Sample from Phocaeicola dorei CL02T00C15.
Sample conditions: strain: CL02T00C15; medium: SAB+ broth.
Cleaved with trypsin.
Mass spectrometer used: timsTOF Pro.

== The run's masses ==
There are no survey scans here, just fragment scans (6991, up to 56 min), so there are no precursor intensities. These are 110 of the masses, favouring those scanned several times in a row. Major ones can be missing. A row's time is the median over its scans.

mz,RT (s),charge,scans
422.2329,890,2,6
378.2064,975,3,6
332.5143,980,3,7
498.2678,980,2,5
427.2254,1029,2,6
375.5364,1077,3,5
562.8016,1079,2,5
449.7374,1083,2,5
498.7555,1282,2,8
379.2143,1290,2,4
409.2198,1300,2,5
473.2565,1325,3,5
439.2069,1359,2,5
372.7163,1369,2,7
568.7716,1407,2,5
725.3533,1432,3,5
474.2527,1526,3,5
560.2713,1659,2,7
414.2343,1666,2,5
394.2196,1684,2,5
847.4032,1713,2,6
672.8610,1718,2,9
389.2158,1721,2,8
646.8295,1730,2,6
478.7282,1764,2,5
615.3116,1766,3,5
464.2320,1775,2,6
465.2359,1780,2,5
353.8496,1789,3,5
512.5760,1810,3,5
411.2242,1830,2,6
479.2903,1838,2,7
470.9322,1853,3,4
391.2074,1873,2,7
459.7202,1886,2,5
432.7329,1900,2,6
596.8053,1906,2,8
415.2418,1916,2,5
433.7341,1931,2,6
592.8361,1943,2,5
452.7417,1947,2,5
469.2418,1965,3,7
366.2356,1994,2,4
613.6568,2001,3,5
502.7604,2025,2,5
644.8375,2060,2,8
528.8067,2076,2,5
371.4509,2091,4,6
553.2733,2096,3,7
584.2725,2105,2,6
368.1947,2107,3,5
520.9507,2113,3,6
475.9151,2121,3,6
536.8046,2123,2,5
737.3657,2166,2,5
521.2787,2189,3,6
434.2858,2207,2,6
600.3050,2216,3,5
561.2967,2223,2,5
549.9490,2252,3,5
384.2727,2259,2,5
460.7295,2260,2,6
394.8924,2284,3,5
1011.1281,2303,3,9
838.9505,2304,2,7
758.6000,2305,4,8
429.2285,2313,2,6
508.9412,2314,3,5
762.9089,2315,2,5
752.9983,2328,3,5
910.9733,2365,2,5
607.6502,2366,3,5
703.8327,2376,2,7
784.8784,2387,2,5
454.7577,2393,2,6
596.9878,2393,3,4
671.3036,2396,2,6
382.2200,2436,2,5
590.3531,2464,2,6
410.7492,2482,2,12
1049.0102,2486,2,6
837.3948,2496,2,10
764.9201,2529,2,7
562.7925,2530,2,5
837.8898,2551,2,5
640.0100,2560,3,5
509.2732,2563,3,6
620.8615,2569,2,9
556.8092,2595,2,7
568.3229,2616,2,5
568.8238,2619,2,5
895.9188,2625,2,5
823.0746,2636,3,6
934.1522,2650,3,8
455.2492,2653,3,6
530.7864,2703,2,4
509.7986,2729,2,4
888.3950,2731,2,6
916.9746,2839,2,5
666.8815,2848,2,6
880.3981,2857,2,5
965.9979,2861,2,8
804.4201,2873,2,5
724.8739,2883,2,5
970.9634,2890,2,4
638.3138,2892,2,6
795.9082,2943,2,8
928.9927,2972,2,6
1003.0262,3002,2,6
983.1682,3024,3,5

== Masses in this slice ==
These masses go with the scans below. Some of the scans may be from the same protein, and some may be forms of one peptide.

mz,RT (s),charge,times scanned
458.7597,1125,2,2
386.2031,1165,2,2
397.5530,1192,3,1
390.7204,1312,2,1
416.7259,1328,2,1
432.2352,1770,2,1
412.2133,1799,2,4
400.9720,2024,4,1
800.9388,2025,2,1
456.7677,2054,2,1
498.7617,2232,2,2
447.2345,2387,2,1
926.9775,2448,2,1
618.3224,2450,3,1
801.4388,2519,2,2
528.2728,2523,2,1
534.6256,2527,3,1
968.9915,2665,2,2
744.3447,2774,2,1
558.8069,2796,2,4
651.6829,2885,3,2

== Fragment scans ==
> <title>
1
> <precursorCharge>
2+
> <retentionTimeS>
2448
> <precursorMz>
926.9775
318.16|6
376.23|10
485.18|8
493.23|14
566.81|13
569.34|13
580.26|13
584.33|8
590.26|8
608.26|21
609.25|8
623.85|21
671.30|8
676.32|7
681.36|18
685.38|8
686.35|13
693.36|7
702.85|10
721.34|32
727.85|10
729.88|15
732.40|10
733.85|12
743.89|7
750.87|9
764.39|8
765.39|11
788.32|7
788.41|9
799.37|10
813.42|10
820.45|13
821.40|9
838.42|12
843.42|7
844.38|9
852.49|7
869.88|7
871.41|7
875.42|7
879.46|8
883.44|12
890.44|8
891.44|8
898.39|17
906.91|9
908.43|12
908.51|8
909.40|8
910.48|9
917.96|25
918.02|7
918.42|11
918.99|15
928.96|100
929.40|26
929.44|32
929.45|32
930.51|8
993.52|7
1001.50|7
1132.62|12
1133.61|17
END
Call: LDYTDLPGATGTTFRPK
Probability: 0.90
Annotation: [(1132.62, "y11"), (566.81, "y11^2"), (493.23, "b4"), (608.26, "b5 +D"), (721.34, "b6 +L"), (875.42, "b8 +PG"), (732.40, "y6-NH3"), (590.26, "b5-H2O"), (580.26, "a5"), (917.96, "p-H2O^2")]

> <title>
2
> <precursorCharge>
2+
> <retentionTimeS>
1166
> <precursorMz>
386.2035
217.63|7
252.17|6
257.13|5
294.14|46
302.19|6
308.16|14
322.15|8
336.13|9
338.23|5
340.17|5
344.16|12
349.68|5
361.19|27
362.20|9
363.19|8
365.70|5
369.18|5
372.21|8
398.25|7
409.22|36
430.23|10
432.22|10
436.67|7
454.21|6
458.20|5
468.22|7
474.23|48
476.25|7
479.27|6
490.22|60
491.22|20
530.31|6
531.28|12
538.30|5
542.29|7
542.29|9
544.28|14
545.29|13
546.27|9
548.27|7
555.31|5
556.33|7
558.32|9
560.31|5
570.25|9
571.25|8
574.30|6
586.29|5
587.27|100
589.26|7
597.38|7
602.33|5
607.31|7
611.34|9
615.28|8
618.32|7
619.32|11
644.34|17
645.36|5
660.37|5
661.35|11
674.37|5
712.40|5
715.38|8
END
Call: ALPEGER
Probability: 0.80
Annotation: [(361.19, "y3 +GER"), (490.22, "y4 +E"), (587.27, "y5 +P"), (294.14, "y5^2"), (344.16, "y3-NH3"), (570.25, "y5-NH3")]

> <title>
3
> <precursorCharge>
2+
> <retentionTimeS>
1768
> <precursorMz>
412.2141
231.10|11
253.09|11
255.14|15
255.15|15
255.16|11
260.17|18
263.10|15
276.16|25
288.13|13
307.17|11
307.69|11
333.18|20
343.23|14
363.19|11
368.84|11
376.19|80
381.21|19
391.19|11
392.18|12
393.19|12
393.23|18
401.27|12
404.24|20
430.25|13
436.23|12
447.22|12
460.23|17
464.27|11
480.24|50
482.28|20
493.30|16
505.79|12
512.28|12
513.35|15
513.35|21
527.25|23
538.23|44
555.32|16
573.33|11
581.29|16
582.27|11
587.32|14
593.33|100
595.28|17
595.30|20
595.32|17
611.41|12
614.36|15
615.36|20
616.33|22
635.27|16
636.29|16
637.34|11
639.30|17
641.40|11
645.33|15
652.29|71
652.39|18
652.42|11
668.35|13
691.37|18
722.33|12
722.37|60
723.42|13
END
Call: TEIFDAK
Probability: 0.95
Annotation: [(333.18, "y3 +DAK"), (480.24, "y4 +F"), (593.33, "y5 +I"), (722.37, "y6 +E"), (231.10, "b2 +TE")]

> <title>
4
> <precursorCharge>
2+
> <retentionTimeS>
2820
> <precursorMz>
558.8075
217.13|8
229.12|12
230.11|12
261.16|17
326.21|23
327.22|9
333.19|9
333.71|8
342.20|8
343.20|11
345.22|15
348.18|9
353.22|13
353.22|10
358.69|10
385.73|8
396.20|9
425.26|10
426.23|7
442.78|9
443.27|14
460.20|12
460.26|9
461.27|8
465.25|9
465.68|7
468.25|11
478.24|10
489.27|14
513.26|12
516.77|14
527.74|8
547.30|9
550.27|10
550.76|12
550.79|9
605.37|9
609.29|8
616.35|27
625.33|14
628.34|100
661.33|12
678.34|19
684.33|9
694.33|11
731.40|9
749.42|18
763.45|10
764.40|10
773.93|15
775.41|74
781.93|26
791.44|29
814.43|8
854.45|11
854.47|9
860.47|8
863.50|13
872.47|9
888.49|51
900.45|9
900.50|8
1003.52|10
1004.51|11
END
Call: IDLFAPDGIR
Probability: 0.99
Annotation: [(345.22, "y3 +GIR"), (460.26, "y4 +D"), (628.34, "y6 +AP"), (775.41, "y7 +F"), (888.49, "y8 +L"), (1003.52, "y9 +D"), (229.12, "b2 +ID"), (342.20, "b3 +L"), (489.27, "b4 +F"), (327.22, "y3-H2O"), (461.27, "a4")]

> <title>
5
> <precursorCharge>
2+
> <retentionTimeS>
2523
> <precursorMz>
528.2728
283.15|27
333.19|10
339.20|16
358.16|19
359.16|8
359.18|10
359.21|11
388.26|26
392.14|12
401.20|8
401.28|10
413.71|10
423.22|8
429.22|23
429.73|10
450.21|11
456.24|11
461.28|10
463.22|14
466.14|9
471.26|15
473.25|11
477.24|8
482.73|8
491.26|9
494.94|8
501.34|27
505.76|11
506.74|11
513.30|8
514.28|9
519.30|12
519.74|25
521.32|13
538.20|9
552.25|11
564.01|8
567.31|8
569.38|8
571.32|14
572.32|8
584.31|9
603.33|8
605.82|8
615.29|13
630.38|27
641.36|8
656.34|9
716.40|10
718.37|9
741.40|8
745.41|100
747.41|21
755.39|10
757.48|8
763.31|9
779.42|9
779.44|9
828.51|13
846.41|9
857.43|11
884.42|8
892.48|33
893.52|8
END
Call: YFDEILAGK
Probability: 0.99
Annotation: [(388.26, "y4"), (501.34, "y5 +I"), (630.38, "y6 +E"), (745.41, "y7 +D"), (892.48, "y8 +F"), (283.15, "a2"), (358.16, "internal DEI"), (392.14, "internal FDE")]

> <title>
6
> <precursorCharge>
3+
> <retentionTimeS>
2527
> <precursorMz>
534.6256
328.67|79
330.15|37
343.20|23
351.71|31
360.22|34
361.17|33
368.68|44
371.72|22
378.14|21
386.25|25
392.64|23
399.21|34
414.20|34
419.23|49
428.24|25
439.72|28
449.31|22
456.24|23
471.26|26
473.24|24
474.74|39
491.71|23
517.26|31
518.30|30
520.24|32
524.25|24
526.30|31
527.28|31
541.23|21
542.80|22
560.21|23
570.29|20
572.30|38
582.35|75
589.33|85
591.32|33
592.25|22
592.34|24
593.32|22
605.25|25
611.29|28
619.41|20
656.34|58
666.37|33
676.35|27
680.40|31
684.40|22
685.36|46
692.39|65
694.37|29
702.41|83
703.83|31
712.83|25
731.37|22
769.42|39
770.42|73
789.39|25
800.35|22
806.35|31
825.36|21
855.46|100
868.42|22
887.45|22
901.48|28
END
Call: TLQQQGIMIAVASNK
Probability: 0.99
Annotation: [(419.23, "y4"), (518.30, "y5 +V"), (589.33, "y6 +A"), (702.41, "y7 +I"), (351.71, "y7^2"), (694.37, "y13^2"), (343.20, "b3 +TLQ"), (471.26, "b4 +Q"), (656.34, "b6 +QG"), (769.42, "b7 +I"), (572.30, "y6-NH3"), (684.40, "y7-H2O"), (685.36, "y13-H2O^2")]

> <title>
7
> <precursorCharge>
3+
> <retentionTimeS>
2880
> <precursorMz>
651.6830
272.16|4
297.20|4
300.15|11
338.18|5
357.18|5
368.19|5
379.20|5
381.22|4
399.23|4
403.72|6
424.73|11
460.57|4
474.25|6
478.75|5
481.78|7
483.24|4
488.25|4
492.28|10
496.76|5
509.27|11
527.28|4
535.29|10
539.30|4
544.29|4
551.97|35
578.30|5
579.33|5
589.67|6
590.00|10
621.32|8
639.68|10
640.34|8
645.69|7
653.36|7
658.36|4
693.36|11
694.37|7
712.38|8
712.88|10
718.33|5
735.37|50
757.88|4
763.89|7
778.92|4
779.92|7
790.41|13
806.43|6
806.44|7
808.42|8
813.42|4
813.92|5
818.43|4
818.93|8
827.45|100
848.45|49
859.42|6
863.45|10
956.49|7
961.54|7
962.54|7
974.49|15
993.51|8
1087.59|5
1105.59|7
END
Call: EGIPAKPDPSIINEIMTK
Probability: 0.99
Annotation: [(379.20, "y3 +MTK"), (492.28, "y4 +I"), (621.32, "y5 +E"), (735.37, "y6 +N"), (368.19, "y6^2"), (848.45, "y7 +I"), (424.73, "y7^2"), (961.54, "y8 +I"), (778.92, "y14^2"), (827.45, "y15^2 +P"), (551.97, "y15^3"), (300.15, "b3 +EGI"), (808.42, "b8"), (496.76, "b10^2 +PS"), (1105.59, "b11 +I"), (718.33, "y6-NH3"), (818.43, "y15-H2O^2"), (818.93, "y15-NH3^2"), (790.41, "b8-H2O"), (974.49, "b10-H2O"), (1087.59, "b11-H2O"), (544.29, "b11-H2O^2"), (272.16, "a3"), (357.18, "internal INE"), (509.27, "internal PAKPD"), (962.54, "y8 isotope")]

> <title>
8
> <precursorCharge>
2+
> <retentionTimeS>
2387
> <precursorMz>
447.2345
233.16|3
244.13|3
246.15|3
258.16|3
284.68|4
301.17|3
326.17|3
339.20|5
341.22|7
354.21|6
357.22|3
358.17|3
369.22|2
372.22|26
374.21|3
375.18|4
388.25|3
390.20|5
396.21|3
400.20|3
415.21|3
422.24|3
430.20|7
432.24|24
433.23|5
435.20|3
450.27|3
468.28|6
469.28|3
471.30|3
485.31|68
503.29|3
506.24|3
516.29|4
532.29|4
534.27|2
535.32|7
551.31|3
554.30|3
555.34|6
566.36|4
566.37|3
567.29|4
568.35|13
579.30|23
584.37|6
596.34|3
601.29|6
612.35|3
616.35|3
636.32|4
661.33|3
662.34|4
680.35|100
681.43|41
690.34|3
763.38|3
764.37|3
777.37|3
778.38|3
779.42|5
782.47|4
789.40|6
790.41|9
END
Call: NVTFWAR
Probability: 0.99
Annotation: [(246.15, "y2 +AR"), (432.24, "y3 +W"), (579.30, "y4 +F"), (680.35, "y5 +T"), (779.42, "y6 +V"), (415.21, "y3-NH3"), (662.34, "y5-H2O"), (435.20, "internal TFW"), (506.24, "internal TFWA"), (534.27, "internal VTFW")]

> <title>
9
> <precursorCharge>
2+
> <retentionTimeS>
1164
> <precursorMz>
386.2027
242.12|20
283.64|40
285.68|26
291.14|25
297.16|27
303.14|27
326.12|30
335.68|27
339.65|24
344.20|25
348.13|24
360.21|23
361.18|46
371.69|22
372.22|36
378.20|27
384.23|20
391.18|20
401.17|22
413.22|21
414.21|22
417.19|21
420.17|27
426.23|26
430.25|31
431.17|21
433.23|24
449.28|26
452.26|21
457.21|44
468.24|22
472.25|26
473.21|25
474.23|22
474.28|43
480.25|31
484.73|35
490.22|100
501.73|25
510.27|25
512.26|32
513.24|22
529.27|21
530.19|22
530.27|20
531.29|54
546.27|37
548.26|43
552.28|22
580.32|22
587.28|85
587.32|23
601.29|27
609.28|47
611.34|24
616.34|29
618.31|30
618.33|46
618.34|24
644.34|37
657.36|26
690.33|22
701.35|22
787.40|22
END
Call: ALPEGER
Probability: 0.90
Annotation: [(361.18, "y3 +GER"), (490.22, "y4 +E"), (587.28, "y5 +P"), (468.24, "b5")]

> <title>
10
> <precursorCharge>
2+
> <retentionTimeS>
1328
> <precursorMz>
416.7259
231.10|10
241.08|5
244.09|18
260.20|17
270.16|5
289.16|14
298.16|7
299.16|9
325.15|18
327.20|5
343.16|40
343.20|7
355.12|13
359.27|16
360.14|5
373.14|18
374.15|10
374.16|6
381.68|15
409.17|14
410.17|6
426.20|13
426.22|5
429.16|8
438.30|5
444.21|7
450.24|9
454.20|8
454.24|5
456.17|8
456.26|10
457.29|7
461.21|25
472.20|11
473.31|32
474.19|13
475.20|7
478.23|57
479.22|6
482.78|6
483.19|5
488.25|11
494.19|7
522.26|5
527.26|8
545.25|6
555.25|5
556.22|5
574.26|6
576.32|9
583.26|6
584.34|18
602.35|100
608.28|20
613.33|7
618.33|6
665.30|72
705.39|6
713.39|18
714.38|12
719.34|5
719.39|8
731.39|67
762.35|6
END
Call: TEENVLK
Probability: 0.99
Annotation: [(260.20, "y2 +LK"), (359.27, "y3 +V"), (473.31, "y4 +N"), (602.35, "y5 +E"), (731.39, "y6 +E"), (231.10, "b2 +TE"), (360.14, "b3 +E"), (474.19, "b4 +N"), (584.34, "y5-H2O"), (713.39, "y6-H2O"), (456.17, "b4-H2O"), (555.25, "b5-H2O"), (556.22, "b5-NH3"), (325.15, "internal ENV-H2O"), (327.20, "internal NVL"), (343.16, "internal ENV"), (355.12, "internal EEN-H2O"), (373.14, "internal EEN"), (472.20, "internal EENV")]

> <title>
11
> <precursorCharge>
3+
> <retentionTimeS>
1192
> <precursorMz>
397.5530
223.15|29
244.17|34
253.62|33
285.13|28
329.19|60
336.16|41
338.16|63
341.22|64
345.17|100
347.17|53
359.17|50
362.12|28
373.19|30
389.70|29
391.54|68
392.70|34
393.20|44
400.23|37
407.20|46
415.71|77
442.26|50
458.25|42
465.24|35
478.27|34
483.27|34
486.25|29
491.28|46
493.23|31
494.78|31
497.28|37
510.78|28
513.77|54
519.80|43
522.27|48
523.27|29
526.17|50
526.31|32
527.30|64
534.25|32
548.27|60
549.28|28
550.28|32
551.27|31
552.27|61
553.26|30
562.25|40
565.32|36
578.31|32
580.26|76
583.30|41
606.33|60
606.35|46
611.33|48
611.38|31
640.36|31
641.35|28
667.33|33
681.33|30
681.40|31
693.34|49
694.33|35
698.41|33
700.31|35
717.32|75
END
Call: HAFHSHILTK
Probability: 0.90
Annotation: [(611.38, "y5"), (698.41, "y6 +S"), (527.30, "y9^2 +AFH"), (493.23, "b4"), (580.26, "b5 +S"), (717.32, "b6 +H"), (359.17, "b6^2"), (415.71, "b7^2 +I"), (681.40, "y6-NH3"), (483.27, "y8-NH3^2"), (338.16, "b3-H2O"), (562.25, "b5-H2O"), (513.77, "b9-H2O^2"), (552.27, "a5"), (391.54, "p-H2O^3")]

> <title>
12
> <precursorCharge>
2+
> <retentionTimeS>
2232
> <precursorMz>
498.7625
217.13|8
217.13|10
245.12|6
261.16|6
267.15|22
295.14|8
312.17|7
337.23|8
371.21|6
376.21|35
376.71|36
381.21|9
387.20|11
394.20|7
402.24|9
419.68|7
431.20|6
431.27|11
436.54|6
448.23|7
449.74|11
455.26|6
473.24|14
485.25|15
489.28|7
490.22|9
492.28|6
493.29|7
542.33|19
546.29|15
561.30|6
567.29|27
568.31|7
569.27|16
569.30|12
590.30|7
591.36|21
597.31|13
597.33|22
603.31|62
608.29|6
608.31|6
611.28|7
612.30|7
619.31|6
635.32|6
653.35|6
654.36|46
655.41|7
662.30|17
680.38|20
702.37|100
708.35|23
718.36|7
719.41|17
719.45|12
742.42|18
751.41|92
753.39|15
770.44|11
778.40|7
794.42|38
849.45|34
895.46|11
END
Call: FFVGN[Deamidated]GINK
Probability: 0.98
Annotation: [(261.16, "y2 +NK"), (431.27, "y4 +GI"), (546.29, "y5 +N[Deamidated]"), (603.31, "y6 +G"), (702.37, "y7 +V"), (849.45, "y8 +F"), (295.14, "b2 +FF"), (376.21, "b3-H2O"), (718.36, "b7-H2O"), (267.15, "a2")]

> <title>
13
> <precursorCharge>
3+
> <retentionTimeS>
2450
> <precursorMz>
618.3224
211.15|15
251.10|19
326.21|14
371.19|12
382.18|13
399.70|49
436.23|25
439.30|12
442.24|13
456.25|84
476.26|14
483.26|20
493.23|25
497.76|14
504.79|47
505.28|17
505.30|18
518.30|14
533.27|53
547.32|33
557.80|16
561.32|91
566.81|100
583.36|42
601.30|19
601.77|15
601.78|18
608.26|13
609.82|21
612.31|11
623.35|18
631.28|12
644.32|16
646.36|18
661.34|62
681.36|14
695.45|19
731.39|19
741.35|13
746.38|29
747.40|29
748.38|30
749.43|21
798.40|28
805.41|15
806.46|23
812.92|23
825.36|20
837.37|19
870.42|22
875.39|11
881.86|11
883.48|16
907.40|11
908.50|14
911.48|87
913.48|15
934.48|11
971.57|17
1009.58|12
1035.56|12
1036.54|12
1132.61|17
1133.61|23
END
Same neutral mass as scan 1, in a different charge state and at about the same time. The peaks in common include scan 1's b4, b5, y11 and y11^2.
Call: LDYTDLPGATGTTFRPK
Probability: 0.99
Annotation: [(749.43, "y6"), (806.46, "y7 +G"), (1035.56, "y10 +GAT"), (1132.61, "y11 +P"), (566.81, "y11^2"), (623.35, "y12^2 +L"), (731.39, "y14^2 +TD"), (812.92, "y15^2 +Y"), (870.42, "y16^2 +D"), (493.23, "b4"), (608.26, "b5 +D"), (557.80, "y11-H2O^2"), (612.31, "p-H2O^3"), (1133.61, "y11 isotope")]

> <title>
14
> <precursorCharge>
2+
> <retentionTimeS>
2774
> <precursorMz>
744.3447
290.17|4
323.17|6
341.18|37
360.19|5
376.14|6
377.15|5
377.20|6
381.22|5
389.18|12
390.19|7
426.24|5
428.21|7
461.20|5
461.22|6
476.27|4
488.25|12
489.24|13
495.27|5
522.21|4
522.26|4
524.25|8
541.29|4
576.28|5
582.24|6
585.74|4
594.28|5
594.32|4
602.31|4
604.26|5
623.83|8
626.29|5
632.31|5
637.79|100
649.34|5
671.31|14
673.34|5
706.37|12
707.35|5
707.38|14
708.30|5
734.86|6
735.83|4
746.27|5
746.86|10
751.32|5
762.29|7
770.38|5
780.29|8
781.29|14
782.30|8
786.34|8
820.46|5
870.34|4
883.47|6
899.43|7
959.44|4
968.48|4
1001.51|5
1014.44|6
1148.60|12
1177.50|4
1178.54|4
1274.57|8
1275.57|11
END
Call: NVPYDLDFYEGR
Probability: 0.99
Annotation: [(524.25, "y4"), (671.31, "y5 +F"), (786.34, "y6 +D"), (899.43, "y7 +L"), (1014.44, "y8 +D"), (1177.50, "y9 +Y"), (1274.57, "y10 +P"), (637.79, "y10^2"), (735.83, "p-NH3^2"), (360.19, "internal VPY"), (604.26, "internal PYDLD"), (1275.57, "y10 isotope")]

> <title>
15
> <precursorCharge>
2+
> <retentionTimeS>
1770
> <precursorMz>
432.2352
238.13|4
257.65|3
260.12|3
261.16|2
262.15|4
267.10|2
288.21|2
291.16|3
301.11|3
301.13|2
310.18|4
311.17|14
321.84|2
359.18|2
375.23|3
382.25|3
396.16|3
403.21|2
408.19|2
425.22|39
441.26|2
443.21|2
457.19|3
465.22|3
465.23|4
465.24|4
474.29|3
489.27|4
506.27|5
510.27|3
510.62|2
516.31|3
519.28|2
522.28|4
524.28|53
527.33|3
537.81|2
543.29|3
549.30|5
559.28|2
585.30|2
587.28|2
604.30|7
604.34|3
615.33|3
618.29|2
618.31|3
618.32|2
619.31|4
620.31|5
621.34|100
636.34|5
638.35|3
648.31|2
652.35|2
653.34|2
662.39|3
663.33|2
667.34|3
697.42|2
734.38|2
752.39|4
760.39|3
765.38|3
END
Call: ELPVYSR
Probability: 0.90
Annotation: [(262.15, "y2 +SR"), (425.22, "y3 +Y"), (524.28, "y4 +V"), (621.34, "y5 +P"), (311.17, "y5^2"), (408.19, "y3-NH3"), (506.27, "y4-H2O"), (604.30, "y5-NH3")]

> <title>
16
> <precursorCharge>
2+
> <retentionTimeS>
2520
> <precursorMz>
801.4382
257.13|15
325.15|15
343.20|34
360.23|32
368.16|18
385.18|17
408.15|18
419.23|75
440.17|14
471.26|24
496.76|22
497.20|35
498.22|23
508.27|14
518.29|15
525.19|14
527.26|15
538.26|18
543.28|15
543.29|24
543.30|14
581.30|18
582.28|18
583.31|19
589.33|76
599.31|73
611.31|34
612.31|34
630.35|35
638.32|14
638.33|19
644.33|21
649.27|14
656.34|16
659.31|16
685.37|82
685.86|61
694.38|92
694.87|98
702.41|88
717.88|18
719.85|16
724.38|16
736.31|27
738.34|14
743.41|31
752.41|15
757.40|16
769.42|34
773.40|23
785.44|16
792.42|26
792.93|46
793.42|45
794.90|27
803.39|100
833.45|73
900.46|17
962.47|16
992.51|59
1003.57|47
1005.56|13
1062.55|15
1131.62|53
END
Same neutral mass as scan 6, in a different charge state and at about the same time. Recurring here: that scan's b4, b6, b7, y4, y5, y6, y7 and y13^2.
Call: TLQQQGIMIAVASNK
Probability: 0.99
Annotation: [(419.23, "y4"), (518.29, "y5 +V"), (589.33, "y6 +A"), (702.41, "y7 +I"), (833.45, "y8 +M"), (1003.57, "y10 +GI"), (1131.62, "y11 +Q"), (630.35, "y12^2 +Q"), (694.38, "y13^2 +Q"), (343.20, "b3 +TLQ"), (471.26, "b4 +Q"), (599.31, "b5 +Q"), (656.34, "b6 +G"), (769.42, "b7 +I"), (900.46, "b8 +M"), (685.37, "y13-H2O^2"), (685.86, "y13-NH3^2"), (581.30, "b5-H2O"), (582.28, "b5-NH3"), (638.33, "b6-H2O"), (792.42, "p-H2O^2"), (792.93, "p-NH3^2"), (385.18, "internal QQQ"), (694.87, "y13^2 isotope")]

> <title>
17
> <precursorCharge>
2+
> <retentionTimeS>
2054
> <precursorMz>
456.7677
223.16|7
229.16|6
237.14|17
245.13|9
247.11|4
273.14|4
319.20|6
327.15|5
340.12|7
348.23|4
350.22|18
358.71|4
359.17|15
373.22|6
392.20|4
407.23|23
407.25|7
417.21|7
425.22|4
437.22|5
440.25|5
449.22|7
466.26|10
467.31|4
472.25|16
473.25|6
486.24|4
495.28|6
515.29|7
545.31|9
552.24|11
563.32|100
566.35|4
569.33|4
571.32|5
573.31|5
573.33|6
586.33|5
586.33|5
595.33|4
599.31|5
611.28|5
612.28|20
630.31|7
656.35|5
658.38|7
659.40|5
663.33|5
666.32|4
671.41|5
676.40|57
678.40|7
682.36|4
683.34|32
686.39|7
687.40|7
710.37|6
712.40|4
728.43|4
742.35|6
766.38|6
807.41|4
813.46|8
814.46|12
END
Call: VHIPFATK
Probability: 0.99
Annotation: [(319.20, "y3 +ATK"), (466.26, "y4 +F"), (563.32, "y5 +P"), (676.40, "y6 +I"), (813.46, "y7 +H"), (407.23, "y7^2"), (237.14, "b2 +VH"), (350.22, "b3 +I"), (545.31, "y5-H2O"), (658.38, "y6-H2O"), (417.21, "internal PFAT")]

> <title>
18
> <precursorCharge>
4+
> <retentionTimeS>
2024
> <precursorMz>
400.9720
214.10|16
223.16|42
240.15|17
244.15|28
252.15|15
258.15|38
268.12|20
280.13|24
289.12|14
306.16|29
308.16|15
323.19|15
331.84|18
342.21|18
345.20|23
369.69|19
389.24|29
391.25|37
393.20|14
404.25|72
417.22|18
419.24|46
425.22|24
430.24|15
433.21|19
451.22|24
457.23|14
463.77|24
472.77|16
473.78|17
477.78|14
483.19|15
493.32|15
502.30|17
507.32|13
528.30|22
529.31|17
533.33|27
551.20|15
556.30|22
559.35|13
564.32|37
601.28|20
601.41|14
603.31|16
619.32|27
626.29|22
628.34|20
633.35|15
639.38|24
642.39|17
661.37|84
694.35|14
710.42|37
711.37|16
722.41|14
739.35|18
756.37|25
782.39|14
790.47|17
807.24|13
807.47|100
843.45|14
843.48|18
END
Call: TELEALHPAHIIEK
Probability: 0.90
Annotation: [(389.24, "y3 +IEK"), (639.38, "y5 +HI"), (710.42, "y6 +A"), (807.47, "y7 +P"), (404.25, "y7^2"), (472.77, "y8^2 +H"), (529.31, "y9^2 +L"), (258.15, "y2-H2O"), (463.77, "y8-H2O^2"), (306.16, "internal HPA"), (419.24, "internal ALHP"), (661.37, "internal PAHIIE")]

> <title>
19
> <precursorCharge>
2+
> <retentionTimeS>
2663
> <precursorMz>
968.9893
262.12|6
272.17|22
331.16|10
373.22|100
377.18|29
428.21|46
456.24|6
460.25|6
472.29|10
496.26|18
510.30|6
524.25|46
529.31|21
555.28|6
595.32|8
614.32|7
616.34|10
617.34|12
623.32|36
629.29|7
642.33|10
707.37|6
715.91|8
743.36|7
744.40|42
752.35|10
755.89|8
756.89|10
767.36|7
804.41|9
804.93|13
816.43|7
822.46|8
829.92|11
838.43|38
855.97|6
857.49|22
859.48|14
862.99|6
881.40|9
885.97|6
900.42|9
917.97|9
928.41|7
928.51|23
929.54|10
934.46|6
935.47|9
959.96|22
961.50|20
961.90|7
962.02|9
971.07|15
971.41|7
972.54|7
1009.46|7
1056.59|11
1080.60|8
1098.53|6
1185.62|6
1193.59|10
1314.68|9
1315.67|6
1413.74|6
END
Call: YVNFVEEQAIQSGVTPR
Probability: 0.99
Annotation: [(272.17, "y2 +PR"), (373.22, "y3 +T"), (472.29, "y4 +V"), (529.31, "y5 +G"), (616.34, "y6 +S"), (744.40, "y7 +Q"), (857.49, "y8 +I"), (928.51, "y9 +A"), (1056.59, "y10 +Q"), (1185.62, "y11 +E"), (1314.68, "y12 +E"), (1413.74, "y13 +V"), (707.37, "y13^2"), (377.18, "b3 +YVN"), (524.25, "b4 +F"), (623.32, "b5 +V"), (752.35, "b6 +E"), (881.40, "b7 +E"), (1009.46, "b8 +Q"), (1193.59, "b10 +AI"), (456.24, "y9-NH3^2"), (496.26, "a4"), (595.32, "a5"), (262.12, "internal NF")]

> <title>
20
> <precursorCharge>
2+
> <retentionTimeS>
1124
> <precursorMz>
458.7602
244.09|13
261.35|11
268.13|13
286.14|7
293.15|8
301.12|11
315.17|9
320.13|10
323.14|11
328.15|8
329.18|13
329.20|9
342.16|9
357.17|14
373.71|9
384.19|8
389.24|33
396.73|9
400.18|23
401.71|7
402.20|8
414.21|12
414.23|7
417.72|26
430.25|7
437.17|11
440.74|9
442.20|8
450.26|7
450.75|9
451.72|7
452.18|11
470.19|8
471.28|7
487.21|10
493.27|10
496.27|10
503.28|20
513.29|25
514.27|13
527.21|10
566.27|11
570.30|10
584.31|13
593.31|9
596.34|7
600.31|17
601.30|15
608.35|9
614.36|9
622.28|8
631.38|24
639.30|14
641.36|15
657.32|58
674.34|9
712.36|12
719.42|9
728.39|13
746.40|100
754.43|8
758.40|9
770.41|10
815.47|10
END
Call: GIDKNEIK
Probability: 0.99
Annotation: [(389.24, "y3 +EIK"), (503.28, "y4 +N"), (631.38, "y5 +K"), (746.40, "y6 +D"), (373.71, "y6^2"), (430.25, "y7^2 +I"), (286.14, "b3 +GID"), (414.23, "b4 +K"), (657.32, "b6 +NE"), (770.41, "b7 +I"), (614.36, "y5-NH3"), (728.39, "y6-H2O"), (268.13, "b3-H2O"), (639.30, "b6-H2O"), (357.17, "internal NEI"), (487.21, "internal DKNE")]

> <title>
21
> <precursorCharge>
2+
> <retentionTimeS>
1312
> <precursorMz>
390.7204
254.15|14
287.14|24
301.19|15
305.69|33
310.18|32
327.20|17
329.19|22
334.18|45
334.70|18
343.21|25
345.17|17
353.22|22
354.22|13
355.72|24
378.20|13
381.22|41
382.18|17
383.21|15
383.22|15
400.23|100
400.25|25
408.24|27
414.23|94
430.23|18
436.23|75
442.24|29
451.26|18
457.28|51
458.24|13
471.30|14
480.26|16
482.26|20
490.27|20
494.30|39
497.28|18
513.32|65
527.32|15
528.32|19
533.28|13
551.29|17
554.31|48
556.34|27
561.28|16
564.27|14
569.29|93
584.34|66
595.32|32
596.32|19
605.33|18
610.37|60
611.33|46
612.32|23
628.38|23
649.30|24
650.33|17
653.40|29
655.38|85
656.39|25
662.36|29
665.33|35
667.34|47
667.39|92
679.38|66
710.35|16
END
Call: TGQLAYK
Probability: 0.90
Annotation: [(310.18, "y2 +YK"), (381.22, "y3 +A"), (494.30, "y4 +L"), (679.38, "y6 +GQ"), (287.14, "b3 +TGQ"), (605.33, "y5-NH3"), (662.36, "y6-NH3")]

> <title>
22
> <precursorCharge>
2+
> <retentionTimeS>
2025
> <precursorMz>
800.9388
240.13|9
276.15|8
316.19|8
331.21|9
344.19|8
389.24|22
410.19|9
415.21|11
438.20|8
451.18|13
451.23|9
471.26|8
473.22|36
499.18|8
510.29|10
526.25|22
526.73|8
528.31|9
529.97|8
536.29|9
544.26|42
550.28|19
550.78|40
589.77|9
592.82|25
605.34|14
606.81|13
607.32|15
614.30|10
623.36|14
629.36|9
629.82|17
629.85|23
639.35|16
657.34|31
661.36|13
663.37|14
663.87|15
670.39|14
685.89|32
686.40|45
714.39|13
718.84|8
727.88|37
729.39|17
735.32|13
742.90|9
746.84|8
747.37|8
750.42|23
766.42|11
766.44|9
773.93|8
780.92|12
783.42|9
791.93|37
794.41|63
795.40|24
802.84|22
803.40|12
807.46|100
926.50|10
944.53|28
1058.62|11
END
Call: TELEALHPAHIIEK
Probability: 0.99
Annotation: [(276.15, "y2 +EK"), (389.24, "y3 +I"), (807.46, "y7"), (944.53, "y8 +H"), (629.36, "y11^2 +EAL"), (685.89, "y12^2 +L"), (750.42, "y13^2 +E"), (473.22, "b4"), (544.26, "b5 +A"), (657.34, "b6 +L"), (794.41, "b7 +H"), (550.28, "b10^2 +PAH"), (663.37, "b12^2 +II"), (727.88, "b13^2 +E"), (526.25, "b5-H2O"), (639.35, "b6-H2O"), (316.19, "a3"), (791.93, "p-H2O^2"), (451.23, "internal EALH"), (663.87, "b12^2 isotope"), (686.40, "y12^2 isotope")]

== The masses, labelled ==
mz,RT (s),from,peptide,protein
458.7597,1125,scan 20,GIDKNEIK,tuf
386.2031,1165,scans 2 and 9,ALPEGER,phosphoglycolate phosphatase (A0A5C6L8I3)
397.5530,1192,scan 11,HAFHSHILTK,rpmI
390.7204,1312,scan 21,TGQLAYK,Lipoprotein (A0AAE4LYW5)
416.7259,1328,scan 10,TEENVLK,phosphoglycolate phosphatase (A0A5C6L8I3)
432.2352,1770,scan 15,ELPVYSR,Lipoprotein (A0AAE4LYW5)
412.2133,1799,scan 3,TEIFDAK,Lipoprotein (A0AAE4LYW5)
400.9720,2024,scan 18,TELEALHPAHIIEK,phosphoglycolate phosphatase (A0A5C6L8I3)
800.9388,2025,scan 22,TELEALHPAHIIEK,phosphoglycolate phosphatase (A0A5C6L8I3)
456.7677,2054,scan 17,VHIPFATK,Lipoprotein (A0AAE4LYW5)
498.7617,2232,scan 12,FFVGN[Deamidated]GINK,phosphoglycolate phosphatase (A0A5C6L8I3)
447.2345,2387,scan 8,NVTFWAR,Lipoprotein (A0AAE4LYW5)
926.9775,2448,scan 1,LDYTDLPGATGTTFRPK,Lipoprotein (A0AAE4LYW5)
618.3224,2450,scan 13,LDYTDLPGATGTTFRPK,Lipoprotein (A0AAE4LYW5)
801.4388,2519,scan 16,TLQQQGIMIAVASNK,phosphoglycolate phosphatase (A0A5C6L8I3)
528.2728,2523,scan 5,YFDEILAGK,ASCH domain-containing protein (A0A412Z5H8)
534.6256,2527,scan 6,TLQQQGIMIAVASNK,phosphoglycolate phosphatase (A0A5C6L8I3)
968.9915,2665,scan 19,YVNFVEEQAIQSGVTPR,Lipoprotein (A0AAE4LYW5)
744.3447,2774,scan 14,NVPYDLDFYEGR,Lipoprotein (A0AAE4LYW5)
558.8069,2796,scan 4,IDLFAPDGIR,Lipoprotein (A0AAE4LYW5)
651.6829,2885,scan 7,EGIPAKPDPSIINEIMTK,phosphoglycolate phosphatase (A0A5C6L8I3)

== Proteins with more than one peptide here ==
- Scans 1, 3, 4, 8, 13, 14, 15, 17, 19 and 21: 9 peptides of Lipoprotein (RVH45_23635, A0AAE4LYW5). These scans cover residues 103-109, 133-140, 341-347, 404-420, 492-498, 538-554, 589-598 and 606-624 of its 691 residues.
- Scans 6, 7, 9, 10, 12, 16, 18 and 22: 6 peptides of phosphoglycolate phosphatase (FSA04_07975, A0A5C6L8I3). These scans cover residues 43-51, 56-69, 98-112, 138-155 and 194-207 of its 217 residues. Scan 2 may belong here too.